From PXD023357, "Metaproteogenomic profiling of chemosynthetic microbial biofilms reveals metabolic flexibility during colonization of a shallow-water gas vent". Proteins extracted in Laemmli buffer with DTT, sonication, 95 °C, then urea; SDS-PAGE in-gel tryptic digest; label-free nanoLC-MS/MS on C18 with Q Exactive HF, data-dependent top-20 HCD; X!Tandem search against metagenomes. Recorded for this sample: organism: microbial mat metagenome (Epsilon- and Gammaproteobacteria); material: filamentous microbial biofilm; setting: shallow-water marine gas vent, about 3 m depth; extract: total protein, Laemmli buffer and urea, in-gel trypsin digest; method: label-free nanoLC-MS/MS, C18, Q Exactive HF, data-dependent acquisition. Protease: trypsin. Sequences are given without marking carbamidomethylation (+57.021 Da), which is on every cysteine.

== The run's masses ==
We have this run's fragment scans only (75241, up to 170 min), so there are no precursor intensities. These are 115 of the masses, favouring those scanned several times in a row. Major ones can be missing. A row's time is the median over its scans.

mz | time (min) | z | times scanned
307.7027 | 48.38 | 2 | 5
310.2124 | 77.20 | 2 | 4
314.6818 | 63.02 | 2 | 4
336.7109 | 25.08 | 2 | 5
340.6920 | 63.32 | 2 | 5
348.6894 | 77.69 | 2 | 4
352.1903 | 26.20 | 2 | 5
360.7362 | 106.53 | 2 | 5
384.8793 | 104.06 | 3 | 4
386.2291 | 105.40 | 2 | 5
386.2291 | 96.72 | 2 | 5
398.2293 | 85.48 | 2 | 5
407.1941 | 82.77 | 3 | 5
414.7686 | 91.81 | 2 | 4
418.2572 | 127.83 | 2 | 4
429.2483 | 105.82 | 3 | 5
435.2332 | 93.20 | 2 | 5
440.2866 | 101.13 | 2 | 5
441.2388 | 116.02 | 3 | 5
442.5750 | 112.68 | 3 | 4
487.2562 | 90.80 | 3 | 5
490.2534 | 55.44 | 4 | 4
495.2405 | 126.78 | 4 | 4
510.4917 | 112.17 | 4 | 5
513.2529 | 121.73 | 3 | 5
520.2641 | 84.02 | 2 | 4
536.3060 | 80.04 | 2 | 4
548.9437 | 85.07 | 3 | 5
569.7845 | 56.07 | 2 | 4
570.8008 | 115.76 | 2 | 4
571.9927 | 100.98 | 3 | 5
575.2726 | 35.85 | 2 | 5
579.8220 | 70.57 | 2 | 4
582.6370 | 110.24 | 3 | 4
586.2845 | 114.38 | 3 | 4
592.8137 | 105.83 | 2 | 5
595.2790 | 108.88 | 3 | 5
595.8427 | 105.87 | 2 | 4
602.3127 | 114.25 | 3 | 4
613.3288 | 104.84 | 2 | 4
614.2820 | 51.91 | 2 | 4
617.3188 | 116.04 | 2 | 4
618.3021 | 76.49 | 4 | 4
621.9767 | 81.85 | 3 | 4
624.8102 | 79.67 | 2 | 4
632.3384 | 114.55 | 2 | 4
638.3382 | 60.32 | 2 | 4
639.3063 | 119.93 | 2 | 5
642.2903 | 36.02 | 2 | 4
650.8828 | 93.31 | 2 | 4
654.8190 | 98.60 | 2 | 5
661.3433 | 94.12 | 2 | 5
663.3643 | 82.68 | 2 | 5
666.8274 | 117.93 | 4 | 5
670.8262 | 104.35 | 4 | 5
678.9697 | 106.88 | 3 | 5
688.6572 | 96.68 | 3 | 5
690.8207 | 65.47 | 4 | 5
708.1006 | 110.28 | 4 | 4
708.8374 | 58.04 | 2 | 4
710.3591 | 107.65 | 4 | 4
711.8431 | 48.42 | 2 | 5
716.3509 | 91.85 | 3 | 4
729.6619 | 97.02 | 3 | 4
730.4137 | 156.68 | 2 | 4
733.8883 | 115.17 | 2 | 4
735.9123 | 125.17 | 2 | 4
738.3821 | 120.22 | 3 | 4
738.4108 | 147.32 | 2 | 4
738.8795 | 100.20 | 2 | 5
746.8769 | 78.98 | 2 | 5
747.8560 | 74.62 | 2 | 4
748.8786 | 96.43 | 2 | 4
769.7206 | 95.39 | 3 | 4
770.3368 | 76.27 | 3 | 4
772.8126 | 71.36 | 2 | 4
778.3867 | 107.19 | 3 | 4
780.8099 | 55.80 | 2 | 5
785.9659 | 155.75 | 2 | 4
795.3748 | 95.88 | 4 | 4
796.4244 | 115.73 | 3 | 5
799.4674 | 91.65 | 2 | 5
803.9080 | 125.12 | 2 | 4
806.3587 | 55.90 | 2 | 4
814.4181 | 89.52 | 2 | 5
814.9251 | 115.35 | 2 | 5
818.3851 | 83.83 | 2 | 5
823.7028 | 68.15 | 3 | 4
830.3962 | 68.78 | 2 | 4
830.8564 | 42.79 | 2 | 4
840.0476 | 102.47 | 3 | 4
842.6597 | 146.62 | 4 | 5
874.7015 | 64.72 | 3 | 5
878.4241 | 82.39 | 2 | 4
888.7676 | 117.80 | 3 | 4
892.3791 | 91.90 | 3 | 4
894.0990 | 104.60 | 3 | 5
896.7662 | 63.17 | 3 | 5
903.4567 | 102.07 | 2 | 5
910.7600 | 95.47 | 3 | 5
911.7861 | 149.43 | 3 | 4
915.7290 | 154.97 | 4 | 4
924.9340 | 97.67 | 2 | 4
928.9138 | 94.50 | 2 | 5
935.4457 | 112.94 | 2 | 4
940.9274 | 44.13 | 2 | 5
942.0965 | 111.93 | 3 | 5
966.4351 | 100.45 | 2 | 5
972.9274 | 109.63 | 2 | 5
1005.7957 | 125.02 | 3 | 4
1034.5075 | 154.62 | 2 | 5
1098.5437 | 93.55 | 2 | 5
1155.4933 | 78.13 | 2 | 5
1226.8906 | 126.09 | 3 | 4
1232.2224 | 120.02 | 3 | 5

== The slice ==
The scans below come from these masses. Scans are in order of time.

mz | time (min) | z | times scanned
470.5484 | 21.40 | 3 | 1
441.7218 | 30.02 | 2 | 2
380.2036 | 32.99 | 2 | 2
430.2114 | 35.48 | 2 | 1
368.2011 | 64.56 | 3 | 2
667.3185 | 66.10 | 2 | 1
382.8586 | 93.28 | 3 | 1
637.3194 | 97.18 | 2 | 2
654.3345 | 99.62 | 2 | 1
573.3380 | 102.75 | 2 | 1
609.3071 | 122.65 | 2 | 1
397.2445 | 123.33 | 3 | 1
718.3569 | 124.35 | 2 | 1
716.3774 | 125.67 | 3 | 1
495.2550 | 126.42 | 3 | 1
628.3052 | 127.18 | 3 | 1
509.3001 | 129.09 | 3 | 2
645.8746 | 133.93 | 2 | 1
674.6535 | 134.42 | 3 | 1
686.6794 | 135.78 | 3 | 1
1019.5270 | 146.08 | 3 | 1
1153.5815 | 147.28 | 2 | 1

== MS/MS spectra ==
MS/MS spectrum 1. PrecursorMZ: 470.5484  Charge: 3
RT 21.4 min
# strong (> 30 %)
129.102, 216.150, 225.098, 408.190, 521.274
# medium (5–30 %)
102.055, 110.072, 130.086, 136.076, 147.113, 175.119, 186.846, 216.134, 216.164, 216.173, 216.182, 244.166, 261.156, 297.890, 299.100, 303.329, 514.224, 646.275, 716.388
Candidate: unidentified

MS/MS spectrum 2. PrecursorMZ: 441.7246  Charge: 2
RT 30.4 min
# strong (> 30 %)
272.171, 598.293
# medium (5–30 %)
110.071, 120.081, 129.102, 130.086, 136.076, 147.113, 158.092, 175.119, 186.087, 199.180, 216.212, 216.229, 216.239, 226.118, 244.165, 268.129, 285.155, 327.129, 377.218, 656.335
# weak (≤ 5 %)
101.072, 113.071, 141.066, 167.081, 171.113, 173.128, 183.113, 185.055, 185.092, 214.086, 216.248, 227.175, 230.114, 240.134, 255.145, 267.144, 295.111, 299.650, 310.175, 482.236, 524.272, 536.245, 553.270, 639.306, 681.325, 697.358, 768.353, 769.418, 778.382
Candidate: NAVPNDPR (45%)
Identified fragments: y2 = 272.171, y5 = 598.293, b2 = 186.087, b3 = 285.155, a2 = 158.092, y1 = 175.119, internal PND = 327.129, b3-17 = 268.129, y6 = 697.358, b3-18 = 267.144, y5(2+) = 299.650, y2-17 = 255.145, internal AV = 171.113

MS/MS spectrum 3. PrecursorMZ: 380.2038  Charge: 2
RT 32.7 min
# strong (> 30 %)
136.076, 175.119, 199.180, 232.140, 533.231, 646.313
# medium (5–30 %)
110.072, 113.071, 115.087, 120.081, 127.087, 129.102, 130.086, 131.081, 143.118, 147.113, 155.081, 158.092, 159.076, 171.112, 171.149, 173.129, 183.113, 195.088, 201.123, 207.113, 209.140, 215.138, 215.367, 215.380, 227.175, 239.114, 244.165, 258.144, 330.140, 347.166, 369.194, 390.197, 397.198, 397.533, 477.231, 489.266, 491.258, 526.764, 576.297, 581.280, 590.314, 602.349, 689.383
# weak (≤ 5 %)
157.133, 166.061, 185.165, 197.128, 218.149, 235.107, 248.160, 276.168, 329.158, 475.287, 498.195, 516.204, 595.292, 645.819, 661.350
Candidate: IIGEN(+0.98)GR (35%) or LIGEN(+0.98)GR (35%) or LIDAGDR (20%)
Identified fragments, assuming the first: y5 = 533.231, y2 = 232.140, a2 = 199.180, y1 = 175.119, y6 = 646.313, y3 = 347.166, internal IG-28 = 143.118, y1-17 = 158.092, internal IG = 171.112, y3-17 = 330.140, b2 = 227.175, y3-18 = 329.158, y5-17 = 516.204

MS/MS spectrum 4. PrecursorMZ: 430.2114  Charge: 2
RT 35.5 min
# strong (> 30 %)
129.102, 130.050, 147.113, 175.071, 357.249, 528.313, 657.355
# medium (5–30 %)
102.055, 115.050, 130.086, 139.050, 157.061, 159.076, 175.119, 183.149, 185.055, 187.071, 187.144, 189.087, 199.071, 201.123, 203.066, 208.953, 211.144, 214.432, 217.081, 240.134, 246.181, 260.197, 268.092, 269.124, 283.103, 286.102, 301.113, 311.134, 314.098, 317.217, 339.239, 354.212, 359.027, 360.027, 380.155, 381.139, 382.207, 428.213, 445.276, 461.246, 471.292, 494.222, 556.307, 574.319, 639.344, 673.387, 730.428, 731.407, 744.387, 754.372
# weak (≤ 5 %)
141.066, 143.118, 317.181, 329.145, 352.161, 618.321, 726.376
Candidate: DSEGNPLK (98%)
Identified fragments: y5 = 528.313, a2 = 175.071, y3 = 357.249, y6 = 657.355, y1 = 147.113, y1-18 = 129.102, b2 = 203.066, internal EG-28 = 159.076, y6-18 = 639.344, E immonium = 102.055, b2-18 = 185.055, y1-17 = 130.086, internal EG = 187.071, internal PL-28 = 183.149, internal GNP = 269.124, internal EGN-18 = 283.103, internal SE-18 = 199.071, y2 = 260.197, internal SE-28 = 189.087, internal PL = 211.144, internal SE = 217.081, b3-18 = 314.098, y4 = 471.292, y7 = 744.387, internal EGN = 301.113, y3-18 = 339.239, internal GNPL = 382.207, y7-18 = 726.376

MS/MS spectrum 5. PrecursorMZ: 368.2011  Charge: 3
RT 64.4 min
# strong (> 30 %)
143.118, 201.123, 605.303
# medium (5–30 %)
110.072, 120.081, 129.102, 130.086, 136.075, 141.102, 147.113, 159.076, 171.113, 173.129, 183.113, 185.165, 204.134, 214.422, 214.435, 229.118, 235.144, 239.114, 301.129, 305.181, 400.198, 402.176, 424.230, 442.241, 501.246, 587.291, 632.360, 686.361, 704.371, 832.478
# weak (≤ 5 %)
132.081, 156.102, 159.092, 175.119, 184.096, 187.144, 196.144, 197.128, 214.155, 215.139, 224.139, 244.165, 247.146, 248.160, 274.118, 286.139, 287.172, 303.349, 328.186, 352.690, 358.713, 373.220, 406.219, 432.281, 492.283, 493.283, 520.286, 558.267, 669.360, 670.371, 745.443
Candidate: GIDLVYHTGK (99%)
Identified fragments: a2 = 143.118, internal ID-28 = 201.123, y5 = 605.303, internal ID = 229.118, y6 = 704.371, y3 = 305.181, y4 = 442.241, y1-18 = 129.102, internal YH = 301.129, y1 = 147.113, b2 = 171.113, Y immonium = 136.075, H immonium = 110.072, y1-17 = 130.086, y4-18 = 424.230, internal VYH = 400.198, y5-18 = 587.291, y6-18 = 686.361, internal YHT = 402.176, internal TG = 159.076, internal HT = 239.114, y2 = 204.134, internal VYHT = 501.246, y6(2+) = 352.690, internal DLV = 328.186, b3 = 286.139, y3-18 = 287.172

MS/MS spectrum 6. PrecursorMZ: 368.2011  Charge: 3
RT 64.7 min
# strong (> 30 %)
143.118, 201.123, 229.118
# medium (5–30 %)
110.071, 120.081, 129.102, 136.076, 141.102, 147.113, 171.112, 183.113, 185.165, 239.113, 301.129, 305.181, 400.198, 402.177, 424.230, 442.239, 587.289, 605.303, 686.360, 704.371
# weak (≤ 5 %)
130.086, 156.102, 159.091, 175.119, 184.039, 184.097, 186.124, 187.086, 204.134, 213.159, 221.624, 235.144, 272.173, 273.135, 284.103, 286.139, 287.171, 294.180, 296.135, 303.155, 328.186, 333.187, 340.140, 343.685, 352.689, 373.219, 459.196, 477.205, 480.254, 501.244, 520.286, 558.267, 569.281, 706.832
The same precursor as scan 5 and at about the same time. The peaks in common include that scan's b3, y1, y2, y3, y4, y5, y6 and y6(2+).
Candidate: GIDLVYHTGK (99%)
Identified fragments: a2 = 143.118, internal ID-28 = 201.123, internal ID = 229.118, y5 = 605.303, y6 = 704.371, y3 = 305.181, y4 = 442.239, internal YH = 301.129, H immonium = 110.071, y4-18 = 424.230, internal HT = 239.113, b2 = 171.112, y1-18 = 129.102, internal LV-28 = 185.165, Y immonium = 136.076, internal VYH = 400.198, internal YHT = 402.177, y6-18 = 686.360, y5-18 = 587.289, y1 = 147.113, internal DLV = 328.186, y1-17 = 130.086, internal VYHT = 501.244, y2 = 204.134, y6(2+) = 352.689, y2-18 = 186.124, y3-18 = 287.171, y5(2+) = 303.155, internal HTG = 296.135, internal LV = 213.159, y4(2+) = 221.624, internal YHTG = 459.196, b3 = 286.139, y6-18(2+) = 343.685, internal YH-28 = 273.135

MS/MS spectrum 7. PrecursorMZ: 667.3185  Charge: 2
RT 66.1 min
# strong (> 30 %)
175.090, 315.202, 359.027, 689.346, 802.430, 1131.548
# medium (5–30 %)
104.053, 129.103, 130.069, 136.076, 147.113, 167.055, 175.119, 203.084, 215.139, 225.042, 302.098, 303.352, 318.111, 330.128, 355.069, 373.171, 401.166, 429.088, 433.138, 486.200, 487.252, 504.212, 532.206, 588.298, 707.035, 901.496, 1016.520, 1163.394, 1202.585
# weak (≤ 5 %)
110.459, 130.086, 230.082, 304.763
Candidate: MADDVLTTGDPAK (99%)
Identified fragments: y3 = 315.202, y8 = 802.430, y7 = 689.346, a2 = 175.090, y11 = 1131.548, b2 = 203.084, b4 = 433.138, M immonium = 104.053, y6 = 588.298, internal ADD = 302.098, y12 = 1202.585, y1-18 = 129.103, a5 = 504.212, b3 = 318.111, y10 = 1016.520, y1 = 147.113, y9 = 901.496, y5 = 487.252, internal ADDV = 401.166, b5 = 532.206, internal DDV = 330.128, internal LT = 215.139, y1-17 = 130.086

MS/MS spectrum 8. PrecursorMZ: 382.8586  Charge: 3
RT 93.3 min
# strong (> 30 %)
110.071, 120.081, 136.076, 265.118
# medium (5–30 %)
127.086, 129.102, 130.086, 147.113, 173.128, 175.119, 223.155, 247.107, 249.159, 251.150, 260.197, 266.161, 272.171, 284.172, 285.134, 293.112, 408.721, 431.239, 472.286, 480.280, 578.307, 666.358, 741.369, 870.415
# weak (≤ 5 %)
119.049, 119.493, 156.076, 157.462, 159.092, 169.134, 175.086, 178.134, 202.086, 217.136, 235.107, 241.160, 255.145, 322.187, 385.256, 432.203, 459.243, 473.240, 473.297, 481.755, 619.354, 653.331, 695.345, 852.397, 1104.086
Candidate: IYEYFFHK (99%)
Identified fragments: Y immonium = 136.076, H immonium = 110.071, F immonium = 120.081, internal YE-28 = 265.118, y1-18 = 129.102, y2 = 284.172, y1 = 147.113, internal YE = 293.112, y5 = 741.369, internal FH = 285.134, y4 = 578.307, y3 = 431.239, y1-17 = 130.086, a2 = 249.159, y2-18 = 266.161, y6 = 870.415, internal FFH = 432.203, y6-18 = 852.397

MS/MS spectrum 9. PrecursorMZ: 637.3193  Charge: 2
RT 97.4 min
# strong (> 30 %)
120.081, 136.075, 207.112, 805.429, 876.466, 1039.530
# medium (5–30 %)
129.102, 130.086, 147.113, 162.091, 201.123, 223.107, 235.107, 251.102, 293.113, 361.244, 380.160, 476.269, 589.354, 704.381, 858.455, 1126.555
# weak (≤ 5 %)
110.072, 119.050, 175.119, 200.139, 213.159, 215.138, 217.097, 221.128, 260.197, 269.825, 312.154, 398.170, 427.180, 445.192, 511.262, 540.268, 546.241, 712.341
Candidate: FSYATN(+0.98)IDTIK (99%)
Identified fragments: Y immonium = 136.075, F immonium = 120.081, a2 = 207.112, y7 = 805.429, y8 = 876.466, y9 = 1039.530, b2 = 235.107, y5 = 589.354, y10 = 1126.555, y1 = 147.113, b3-18 = 380.160, internal SY-28 = 223.107, y3 = 361.244, y1-18 = 129.102, y6 = 704.381, internal SY = 251.102, y8-18 = 858.455, y4 = 476.269, y1-17 = 130.086, internal TN(+0.98)ID = 445.192, internal TI = 215.138, y2 = 260.197, b2-18 = 217.097, y9-18(2+) = 511.262, b3 = 398.170

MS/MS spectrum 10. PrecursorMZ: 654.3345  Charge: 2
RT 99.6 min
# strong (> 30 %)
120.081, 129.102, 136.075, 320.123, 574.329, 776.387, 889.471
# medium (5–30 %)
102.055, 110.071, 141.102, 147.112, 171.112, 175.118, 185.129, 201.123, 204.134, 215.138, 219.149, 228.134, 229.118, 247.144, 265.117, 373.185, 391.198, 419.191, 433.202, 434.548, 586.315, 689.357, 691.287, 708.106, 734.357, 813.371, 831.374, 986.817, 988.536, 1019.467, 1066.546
Candidate: GDFVISDATLNR (99%)
Identified fragments: y7 = 776.387, F immonium = 120.081, y8 = 889.471, b3 = 320.123, y5 = 574.329, y1 = 175.118, internal IS = 201.123, b4 = 419.191, y6 = 689.357, internal FV-28 = 219.149, y9 = 988.536, internal FV = 247.144, a4 = 391.198, internal TL = 215.138, internal LN = 228.134

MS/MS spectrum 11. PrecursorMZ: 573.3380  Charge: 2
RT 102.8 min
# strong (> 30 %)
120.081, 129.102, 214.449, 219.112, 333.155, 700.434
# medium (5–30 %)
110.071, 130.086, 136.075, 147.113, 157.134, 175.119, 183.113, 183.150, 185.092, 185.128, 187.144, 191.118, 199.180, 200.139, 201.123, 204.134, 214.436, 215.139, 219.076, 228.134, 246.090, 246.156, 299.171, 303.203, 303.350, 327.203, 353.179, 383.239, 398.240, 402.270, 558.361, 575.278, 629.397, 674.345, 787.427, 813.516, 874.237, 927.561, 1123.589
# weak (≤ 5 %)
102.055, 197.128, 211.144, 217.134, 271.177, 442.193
Candidate: FANLAAGVVVGK (99%)
Identified fragments: F immonium = 120.081, y8 = 700.434, y1-18 = 129.102, b2 = 219.112, b3 = 333.155, a2 = 191.118, y3 = 303.203, y1 = 147.113, y7 = 629.397, y2 = 204.134, internal NL-28 = 200.139, y4 = 402.270, internal NL = 228.134, y1-17 = 130.086, y6 = 558.361, internal AGVV = 327.203, internal LA = 185.128, internal ANL = 299.171, y9 = 813.516, internal LA-28 = 157.134, y10 = 927.561

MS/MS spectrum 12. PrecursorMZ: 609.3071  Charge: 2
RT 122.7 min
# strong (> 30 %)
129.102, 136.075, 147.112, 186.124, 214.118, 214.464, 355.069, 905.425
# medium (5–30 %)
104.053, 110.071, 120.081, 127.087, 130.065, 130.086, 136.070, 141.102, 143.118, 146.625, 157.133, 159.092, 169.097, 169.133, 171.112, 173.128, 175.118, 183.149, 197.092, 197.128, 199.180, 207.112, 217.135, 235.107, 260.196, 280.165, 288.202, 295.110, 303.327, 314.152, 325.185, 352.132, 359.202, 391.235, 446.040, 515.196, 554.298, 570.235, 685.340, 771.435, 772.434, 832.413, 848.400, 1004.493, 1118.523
Candidate: VNVGYMYMLK (50%) or VNVGYMYMIK (50%)
Identified fragments, assuming the first: b2 = 214.118, y7 = 905.425, Y immonium = 136.075, y1 = 147.112, a2 = 186.124, y1-18 = 129.102, y4 = 554.298, b2-17 = 197.092, y8 = 1004.493, y3 = 391.235, y6 = 848.400, y5 = 685.340, y1-17 = 130.086, y2 = 260.196, internal YM = 295.110, internal GYM = 352.132, internal GYMY = 515.196, y9 = 1118.523, M immonium = 104.053

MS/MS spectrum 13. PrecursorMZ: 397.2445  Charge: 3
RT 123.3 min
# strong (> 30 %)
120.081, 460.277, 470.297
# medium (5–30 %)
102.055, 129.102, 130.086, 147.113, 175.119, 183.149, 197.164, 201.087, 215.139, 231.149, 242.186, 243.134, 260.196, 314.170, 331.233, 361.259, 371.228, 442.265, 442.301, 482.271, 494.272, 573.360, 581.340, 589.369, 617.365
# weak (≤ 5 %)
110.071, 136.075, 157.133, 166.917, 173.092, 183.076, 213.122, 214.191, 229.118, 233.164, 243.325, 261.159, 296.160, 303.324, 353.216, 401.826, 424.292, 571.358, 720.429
Candidate: KLLDFLEALK (99%)
Identified fragments: F immonium = 120.081, y4 = 460.277, b4 = 470.297, y1 = 147.113, y5 = 573.360, y1-18 = 129.102, b5 = 617.365, y3 = 331.233, internal LEA = 314.170, y4-18 = 442.265, y2 = 260.196, y1-17 = 130.086, a5 = 589.369, internal LE = 243.134, b2 = 242.186, internal EA = 201.087, a4 = 442.301, E immonium = 102.055, internal LE-28 = 215.139, internal EA-28 = 173.092, internal FL = 261.159, internal LEA-18 = 296.160, internal FL-28 = 233.164, y6 = 720.429, a2 = 214.191, internal LD = 229.118, internal EA-18 = 183.076

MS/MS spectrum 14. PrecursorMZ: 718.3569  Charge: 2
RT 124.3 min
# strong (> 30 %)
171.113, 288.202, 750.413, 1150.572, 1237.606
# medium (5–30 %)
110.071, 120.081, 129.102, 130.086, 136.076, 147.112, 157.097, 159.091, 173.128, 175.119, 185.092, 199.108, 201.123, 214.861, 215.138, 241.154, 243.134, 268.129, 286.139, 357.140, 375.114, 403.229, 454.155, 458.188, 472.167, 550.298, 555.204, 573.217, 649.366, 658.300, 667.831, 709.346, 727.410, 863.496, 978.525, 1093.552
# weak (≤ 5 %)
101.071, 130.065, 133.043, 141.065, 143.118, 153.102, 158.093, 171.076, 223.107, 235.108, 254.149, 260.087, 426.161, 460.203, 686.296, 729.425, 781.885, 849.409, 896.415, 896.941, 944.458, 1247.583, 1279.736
Candidate: TPSGDDITVFDLR (99%)
Identified fragments: y2 = 288.202, y11 = 1237.606, y6 = 750.413, y10 = 1150.572, a2 = 171.113, y12(2+) = 667.831, y7 = 863.496, b2 = 199.108, y8 = 978.525, y1 = 175.119, F immonium = 120.081, y4 = 550.298, y9 = 1093.552, y5 = 649.366, internal PSGD = 357.140, internal TV-28 = 173.128, internal PSGDD = 472.167, b6 = 573.217, internal TV = 201.123, b3-18 = 268.129, internal PS = 185.092, prec-18(2+) = 709.346, y3 = 403.229, b3 = 286.139, internal SGDD = 375.114, a7 = 658.300, internal IT = 215.138, b6-18 = 555.204, internal PS-28 = 157.097, b5 = 458.188, y1-17 = 158.093, internal SGD = 260.087, b7 = 686.296

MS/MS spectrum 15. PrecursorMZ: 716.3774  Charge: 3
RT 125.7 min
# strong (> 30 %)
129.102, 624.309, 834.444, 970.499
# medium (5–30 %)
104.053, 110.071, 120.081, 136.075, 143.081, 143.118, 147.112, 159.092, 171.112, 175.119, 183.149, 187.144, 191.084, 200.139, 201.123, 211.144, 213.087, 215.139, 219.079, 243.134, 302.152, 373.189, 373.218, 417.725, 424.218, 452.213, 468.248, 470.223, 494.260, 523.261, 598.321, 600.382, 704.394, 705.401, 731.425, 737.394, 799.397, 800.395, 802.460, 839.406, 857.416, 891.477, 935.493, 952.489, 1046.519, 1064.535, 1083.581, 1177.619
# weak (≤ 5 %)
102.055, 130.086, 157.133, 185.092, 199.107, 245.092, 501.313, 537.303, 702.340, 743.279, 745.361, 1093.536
Candidate: GLMAKPDGSIIETPITSNFR (99%)
Identified fragments: y7 = 834.444, b10 = 970.499, y5 = 624.309, y8 = 935.493, y9 = 1064.535, b9 = 857.416, y6 = 737.394, y7(2+) = 417.725, y1 = 175.119, internal PI-28 = 183.149, F immonium = 120.081, y4 = 523.261, M immonium = 104.053, b3 = 302.152, internal IE = 243.134, internal IT-28 = 187.144, b2 = 171.112, internal IT = 215.139, y9-18 = 1046.519, b10-18 = 952.489, a2 = 143.118, b9-18 = 839.406, b11 = 1083.581, b4 = 373.189, internal PI = 211.144, internal PD = 213.087, y8(2+) = 468.248, y10 = 1177.619, internal AK = 200.139, internal SI = 201.123, internal PDGSI = 470.223, internal TP = 199.107, internal PD-28 = 185.092, E immonium = 102.055

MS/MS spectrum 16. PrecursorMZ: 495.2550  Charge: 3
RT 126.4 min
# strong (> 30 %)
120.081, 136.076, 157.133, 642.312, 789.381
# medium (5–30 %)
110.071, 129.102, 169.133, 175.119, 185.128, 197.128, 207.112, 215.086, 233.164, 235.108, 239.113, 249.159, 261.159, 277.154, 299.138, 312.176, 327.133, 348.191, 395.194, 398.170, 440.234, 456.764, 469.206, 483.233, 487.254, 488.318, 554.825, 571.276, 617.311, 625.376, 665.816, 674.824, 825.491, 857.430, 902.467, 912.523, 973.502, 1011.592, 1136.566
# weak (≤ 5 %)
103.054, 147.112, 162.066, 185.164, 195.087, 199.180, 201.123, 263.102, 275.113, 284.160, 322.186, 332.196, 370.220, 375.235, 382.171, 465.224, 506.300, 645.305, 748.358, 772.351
Candidate: LAYYALFAMQHR (99%)
Identified fragments: Y immonium = 136.076, F immonium = 120.081, y6 = 789.381, y5 = 642.312, a2 = 157.133, internal YY-28 = 299.138, y8 = 973.502, y4 = 571.276, internal AYY = 398.170, y7 = 902.467, y1 = 175.119, internal AY = 235.108, internal YY = 327.133, internal AY-28 = 207.112, b2 = 185.128, H immonium = 110.071, y3 = 440.234, b3 = 348.191, y9 = 1136.566, y2 = 312.176, y6(2+) = 395.194, y8(2+) = 487.254, internal LF = 261.159, internal AYYA = 469.206, internal LF-28 = 233.164, internal ALF = 332.196, y6-17 = 772.351

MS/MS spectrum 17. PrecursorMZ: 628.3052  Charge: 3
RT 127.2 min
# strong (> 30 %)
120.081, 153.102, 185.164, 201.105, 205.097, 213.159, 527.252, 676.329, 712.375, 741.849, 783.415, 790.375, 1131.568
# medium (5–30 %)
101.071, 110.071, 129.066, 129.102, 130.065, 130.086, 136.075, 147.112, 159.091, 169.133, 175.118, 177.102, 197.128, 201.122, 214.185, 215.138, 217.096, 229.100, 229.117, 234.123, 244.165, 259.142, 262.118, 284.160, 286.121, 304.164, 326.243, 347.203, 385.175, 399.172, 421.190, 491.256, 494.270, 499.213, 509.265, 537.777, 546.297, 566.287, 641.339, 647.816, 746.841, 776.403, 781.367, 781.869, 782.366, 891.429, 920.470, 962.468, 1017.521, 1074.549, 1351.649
Candidate: FGVPMGYGGPHAAFFATR (99%)
Identified fragments: y15(2+) = 790.375, y13(2+) = 676.329, y14(2+) = 741.849, b2 = 205.097, F immonium = 120.081, internal PM-28 = 201.105, y7 = 783.415, y6 = 712.375, y15(3+) = 527.252, y11 = 1131.568, y11(2+) = 566.287, y1 = 175.118, y9 = 1017.521, y12(2+) = 647.816, y5 = 641.339, y13 = 1351.649, H immonium = 110.071, a2 = 177.102, internal PM = 229.100, Y immonium = 136.075, y15-17(2+) isotope = 782.366, internal PMG = 286.121, y10 = 1074.549, internal VP = 197.128, internal VP-28 = 169.133, y10(2+) = 537.777, y4 = 494.270, y15-17(2+) = 781.869, y8 = 920.470, y9(2+) = 509.265, y15-18(2+) = 781.367, y3 = 347.203, b3 = 304.164, y2-17 = 259.142

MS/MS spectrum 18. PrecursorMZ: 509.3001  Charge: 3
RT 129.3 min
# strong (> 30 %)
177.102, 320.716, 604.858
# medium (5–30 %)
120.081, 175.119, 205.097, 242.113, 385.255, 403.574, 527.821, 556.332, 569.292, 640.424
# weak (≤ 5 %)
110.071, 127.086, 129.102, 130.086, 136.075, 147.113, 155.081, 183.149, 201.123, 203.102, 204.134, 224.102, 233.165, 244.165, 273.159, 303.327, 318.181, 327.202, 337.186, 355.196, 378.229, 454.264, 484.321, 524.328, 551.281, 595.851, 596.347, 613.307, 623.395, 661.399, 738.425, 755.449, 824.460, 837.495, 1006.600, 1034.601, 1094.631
Candidate: GFLPGSLVDVRPIR (99%)
Identified fragments: y11(2+) = 604.858, y5(2+) = 320.716, a2 = 177.102, y10(2+) = 556.332, b2 = 205.097, F immonium = 120.081, internal PGSLVD = 569.292, y11(3+) = 403.574, y5 = 640.424, y1 = 175.119, y9(2+) = 527.821, y3 = 385.255, internal PGS = 242.113, y12(2+) = 661.399, internal PG = 155.081, y6-17 = 738.425, y11-17(2+) = 596.347, internal LPGS = 355.196, y7-17 = 837.495, y11-18(2+) = 595.851, y5-17 = 623.395, y6 = 755.449, internal PGSLV = 454.264, b3 = 318.181, y6(2+) = 378.229, y10-17 = 1094.631, internal SL = 201.123, internal PGS-18 = 224.102, internal PG-28 = 127.086, y4-17 = 524.328

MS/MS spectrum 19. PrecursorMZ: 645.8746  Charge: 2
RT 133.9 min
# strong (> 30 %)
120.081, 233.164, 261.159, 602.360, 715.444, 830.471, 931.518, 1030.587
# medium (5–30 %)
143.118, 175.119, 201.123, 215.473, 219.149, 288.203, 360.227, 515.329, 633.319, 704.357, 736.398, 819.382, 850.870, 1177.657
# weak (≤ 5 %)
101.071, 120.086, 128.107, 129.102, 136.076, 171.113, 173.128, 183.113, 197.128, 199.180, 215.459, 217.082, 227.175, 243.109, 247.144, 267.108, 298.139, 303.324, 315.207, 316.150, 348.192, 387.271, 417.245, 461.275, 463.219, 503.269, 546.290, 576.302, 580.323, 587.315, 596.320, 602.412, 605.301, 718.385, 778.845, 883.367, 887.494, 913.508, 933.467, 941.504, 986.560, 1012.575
Candidate: unidentified

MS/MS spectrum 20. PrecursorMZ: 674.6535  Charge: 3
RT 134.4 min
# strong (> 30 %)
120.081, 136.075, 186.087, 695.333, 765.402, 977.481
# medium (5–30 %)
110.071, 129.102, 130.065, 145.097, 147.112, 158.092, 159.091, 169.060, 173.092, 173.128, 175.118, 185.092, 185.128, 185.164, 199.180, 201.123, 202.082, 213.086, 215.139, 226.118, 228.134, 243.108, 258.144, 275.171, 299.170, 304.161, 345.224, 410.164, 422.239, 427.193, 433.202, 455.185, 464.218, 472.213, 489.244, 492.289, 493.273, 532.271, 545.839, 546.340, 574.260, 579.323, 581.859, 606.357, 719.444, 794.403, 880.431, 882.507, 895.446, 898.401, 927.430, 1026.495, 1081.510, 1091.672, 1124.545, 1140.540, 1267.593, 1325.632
Candidate: TANANPQSNFPDWSFGLR (99%)
Identified fragments: y8 = 977.481, F immonium = 120.081, y6 = 765.402, internal AN = 186.087, W immonium = 159.091, y5 = 579.323, y1 = 175.118, y7 = 880.431, y8(2+) = 489.244, internal PQ = 226.118, y4 = 492.289, internal PQSNF = 574.260, internal PD = 213.086, b5 = 472.213, a2 = 145.097, internal NPQS = 427.193, b2 = 173.092, internal PD-28 = 185.092, b5-17 = 455.185, y3 = 345.224, y11 = 1325.632, y9 = 1124.545, b9 = 898.401, y1-17 = 158.092, internal SN = 202.082

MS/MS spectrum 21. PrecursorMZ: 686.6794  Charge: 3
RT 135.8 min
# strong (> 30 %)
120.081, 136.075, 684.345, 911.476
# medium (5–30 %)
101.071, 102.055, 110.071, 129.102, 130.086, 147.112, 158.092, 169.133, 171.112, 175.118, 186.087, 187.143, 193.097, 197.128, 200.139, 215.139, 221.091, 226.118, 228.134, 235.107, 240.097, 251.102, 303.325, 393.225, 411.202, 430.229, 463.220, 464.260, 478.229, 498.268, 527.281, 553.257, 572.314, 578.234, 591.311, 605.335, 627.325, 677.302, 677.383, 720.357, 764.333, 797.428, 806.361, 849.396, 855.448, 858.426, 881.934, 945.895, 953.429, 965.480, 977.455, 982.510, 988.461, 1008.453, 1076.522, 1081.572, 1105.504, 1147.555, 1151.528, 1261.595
Candidate: DKAYIEEQVANLGYAFAR (99%)
Identified fragments: y6 = 684.345, Y immonium = 136.075, y8 = 911.476, F immonium = 120.081, y9 = 982.510, b8 = 977.455, y4 = 464.260, y5 = 627.325, y7 = 797.428, y1 = 175.118, internal GY-28 = 193.097, internal AN = 186.087, internal KA = 200.139, y9-17 = 965.480, b6 = 720.357, y3 = 393.225, b2-18 = 226.118, b9 = 1076.522, b7 = 849.396, internal VA = 171.112, b5 = 591.311, internal AY = 235.107, b11 = 1261.595, internal QV = 228.134, b4 = 478.229, b10 = 1147.555, Q immonium = 101.071, internal GY = 221.091, y10 = 1081.572, E immonium = 102.055, y1-17 = 158.092

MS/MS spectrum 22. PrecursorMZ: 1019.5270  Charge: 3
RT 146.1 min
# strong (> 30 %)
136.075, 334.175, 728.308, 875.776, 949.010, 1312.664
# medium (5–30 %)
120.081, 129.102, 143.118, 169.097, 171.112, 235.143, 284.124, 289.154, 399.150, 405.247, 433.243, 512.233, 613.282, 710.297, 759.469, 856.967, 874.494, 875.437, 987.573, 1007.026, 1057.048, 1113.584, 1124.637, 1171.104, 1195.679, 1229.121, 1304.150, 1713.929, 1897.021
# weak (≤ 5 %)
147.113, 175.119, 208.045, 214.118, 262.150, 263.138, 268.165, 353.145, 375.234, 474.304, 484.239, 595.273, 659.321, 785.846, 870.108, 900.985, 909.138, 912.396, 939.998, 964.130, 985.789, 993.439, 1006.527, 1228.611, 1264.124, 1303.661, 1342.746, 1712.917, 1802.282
Candidate: AVYVPADDLTDPSPATTFAHLDATLVLSR (99%)
Identified fragments: b3 = 334.175, y18(2+) = 949.010, Y immonium = 136.075, y25(2+) = 1312.664, b2 = 171.112, internal VY-28 = 235.143, y16(2+) = 856.967, internal PADD = 399.150, y18 = 1897.021, y20(2+) = 1057.048, b4 = 433.243, a4 = 405.247, y7 = 759.469, y8 = 874.494, internal PADDL = 512.233, y10 = 1124.637, y11 = 1195.679, internal PAD = 284.124, y21(2+) = 1113.584, y16 isotope = 1713.929, F immonium = 120.081, internal PADDLT = 613.282, y9 = 987.573, y25-17(2+) = 1304.150, a2 = 143.118, internal PA = 169.097, y22(2+) = 1171.104, y3 = 375.234, internal VY = 263.138, y23(2+) = 1228.611, y16 = 1712.917, y1 = 175.119, y18-18(2+) = 939.998, y25-18(2+) = 1303.661, y24(2+) = 1264.124, y19(2+) = 1006.527, internal VPA = 268.165, y12 = 1342.746, y2 = 262.150, y4 = 474.304

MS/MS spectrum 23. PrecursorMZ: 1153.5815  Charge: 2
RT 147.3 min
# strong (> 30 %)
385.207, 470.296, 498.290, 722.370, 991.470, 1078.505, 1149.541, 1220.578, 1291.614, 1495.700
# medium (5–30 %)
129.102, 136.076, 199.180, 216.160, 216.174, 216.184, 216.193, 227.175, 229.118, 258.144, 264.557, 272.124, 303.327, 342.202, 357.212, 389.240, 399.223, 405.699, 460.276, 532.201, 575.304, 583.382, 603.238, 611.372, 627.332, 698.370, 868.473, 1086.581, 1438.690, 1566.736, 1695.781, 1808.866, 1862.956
Candidate: LGVDIIEAGFAAASPGDFDAIEK (99%)
Identified fragments: y9 = 991.470, b4 = 385.207, y10 = 1078.505, y15 = 1495.700, y13 = 1291.614, y11 = 1149.541, b5 = 498.290, y12 = 1220.578, a5 = 470.296, y6 = 722.370, y16 = 1566.736, y4 = 460.276, y14 = 1438.690, y5 = 575.304, y18 = 1808.866, y17 = 1695.781, internal PGDFD = 532.201, b6 = 611.372, y1-18 = 129.102, a4 = 357.212, b9 = 868.473, y2-18 = 258.144, internal DI = 229.118, internal II = 227.175, internal PGDFDA = 603.238, internal GVD = 272.124, y3 = 389.240, b11 = 1086.581, internal DII = 342.202, a6 = 583.382, internal II-28 = 199.180

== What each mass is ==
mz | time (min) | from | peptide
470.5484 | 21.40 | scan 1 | unlabelled
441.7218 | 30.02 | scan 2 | NAVPNDPR (only a guess)
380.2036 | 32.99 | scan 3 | IIGEN(+0.98)GR (only a guess)
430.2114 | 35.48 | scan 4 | DSEGNPLK
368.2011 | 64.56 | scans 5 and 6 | GIDLVYHTGK
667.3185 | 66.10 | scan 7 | MADDVLTTGDPAK
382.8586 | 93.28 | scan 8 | IYEYFFHK
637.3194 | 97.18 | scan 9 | FSYATN(+0.98)IDTIK
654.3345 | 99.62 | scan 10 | GDFVISDATLNR
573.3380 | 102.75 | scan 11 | FANLAAGVVVGK
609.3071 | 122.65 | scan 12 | VNVGYMYMLK (I or L uncertain)
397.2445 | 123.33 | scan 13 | KLLDFLEALK
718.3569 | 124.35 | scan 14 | TPSGDDITVFDLR
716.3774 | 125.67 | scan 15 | GLMAKPDGSIIETPITSNFR
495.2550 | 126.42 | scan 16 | LAYYALFAMQHR
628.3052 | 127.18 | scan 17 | FGVPMGYGGPHAAFFATR
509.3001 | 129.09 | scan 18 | GFLPGSLVDVRPIR
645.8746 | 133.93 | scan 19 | unlabelled
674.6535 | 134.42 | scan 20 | TANANPQSNFPDWSFGLR
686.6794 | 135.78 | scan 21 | DKAYIEEQVANLGYAFAR
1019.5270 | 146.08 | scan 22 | AVYVPADDLTDPSPATTFAHLDATLVLSR
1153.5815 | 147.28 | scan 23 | LGVDIIEAGFAAASPGDFDAIEK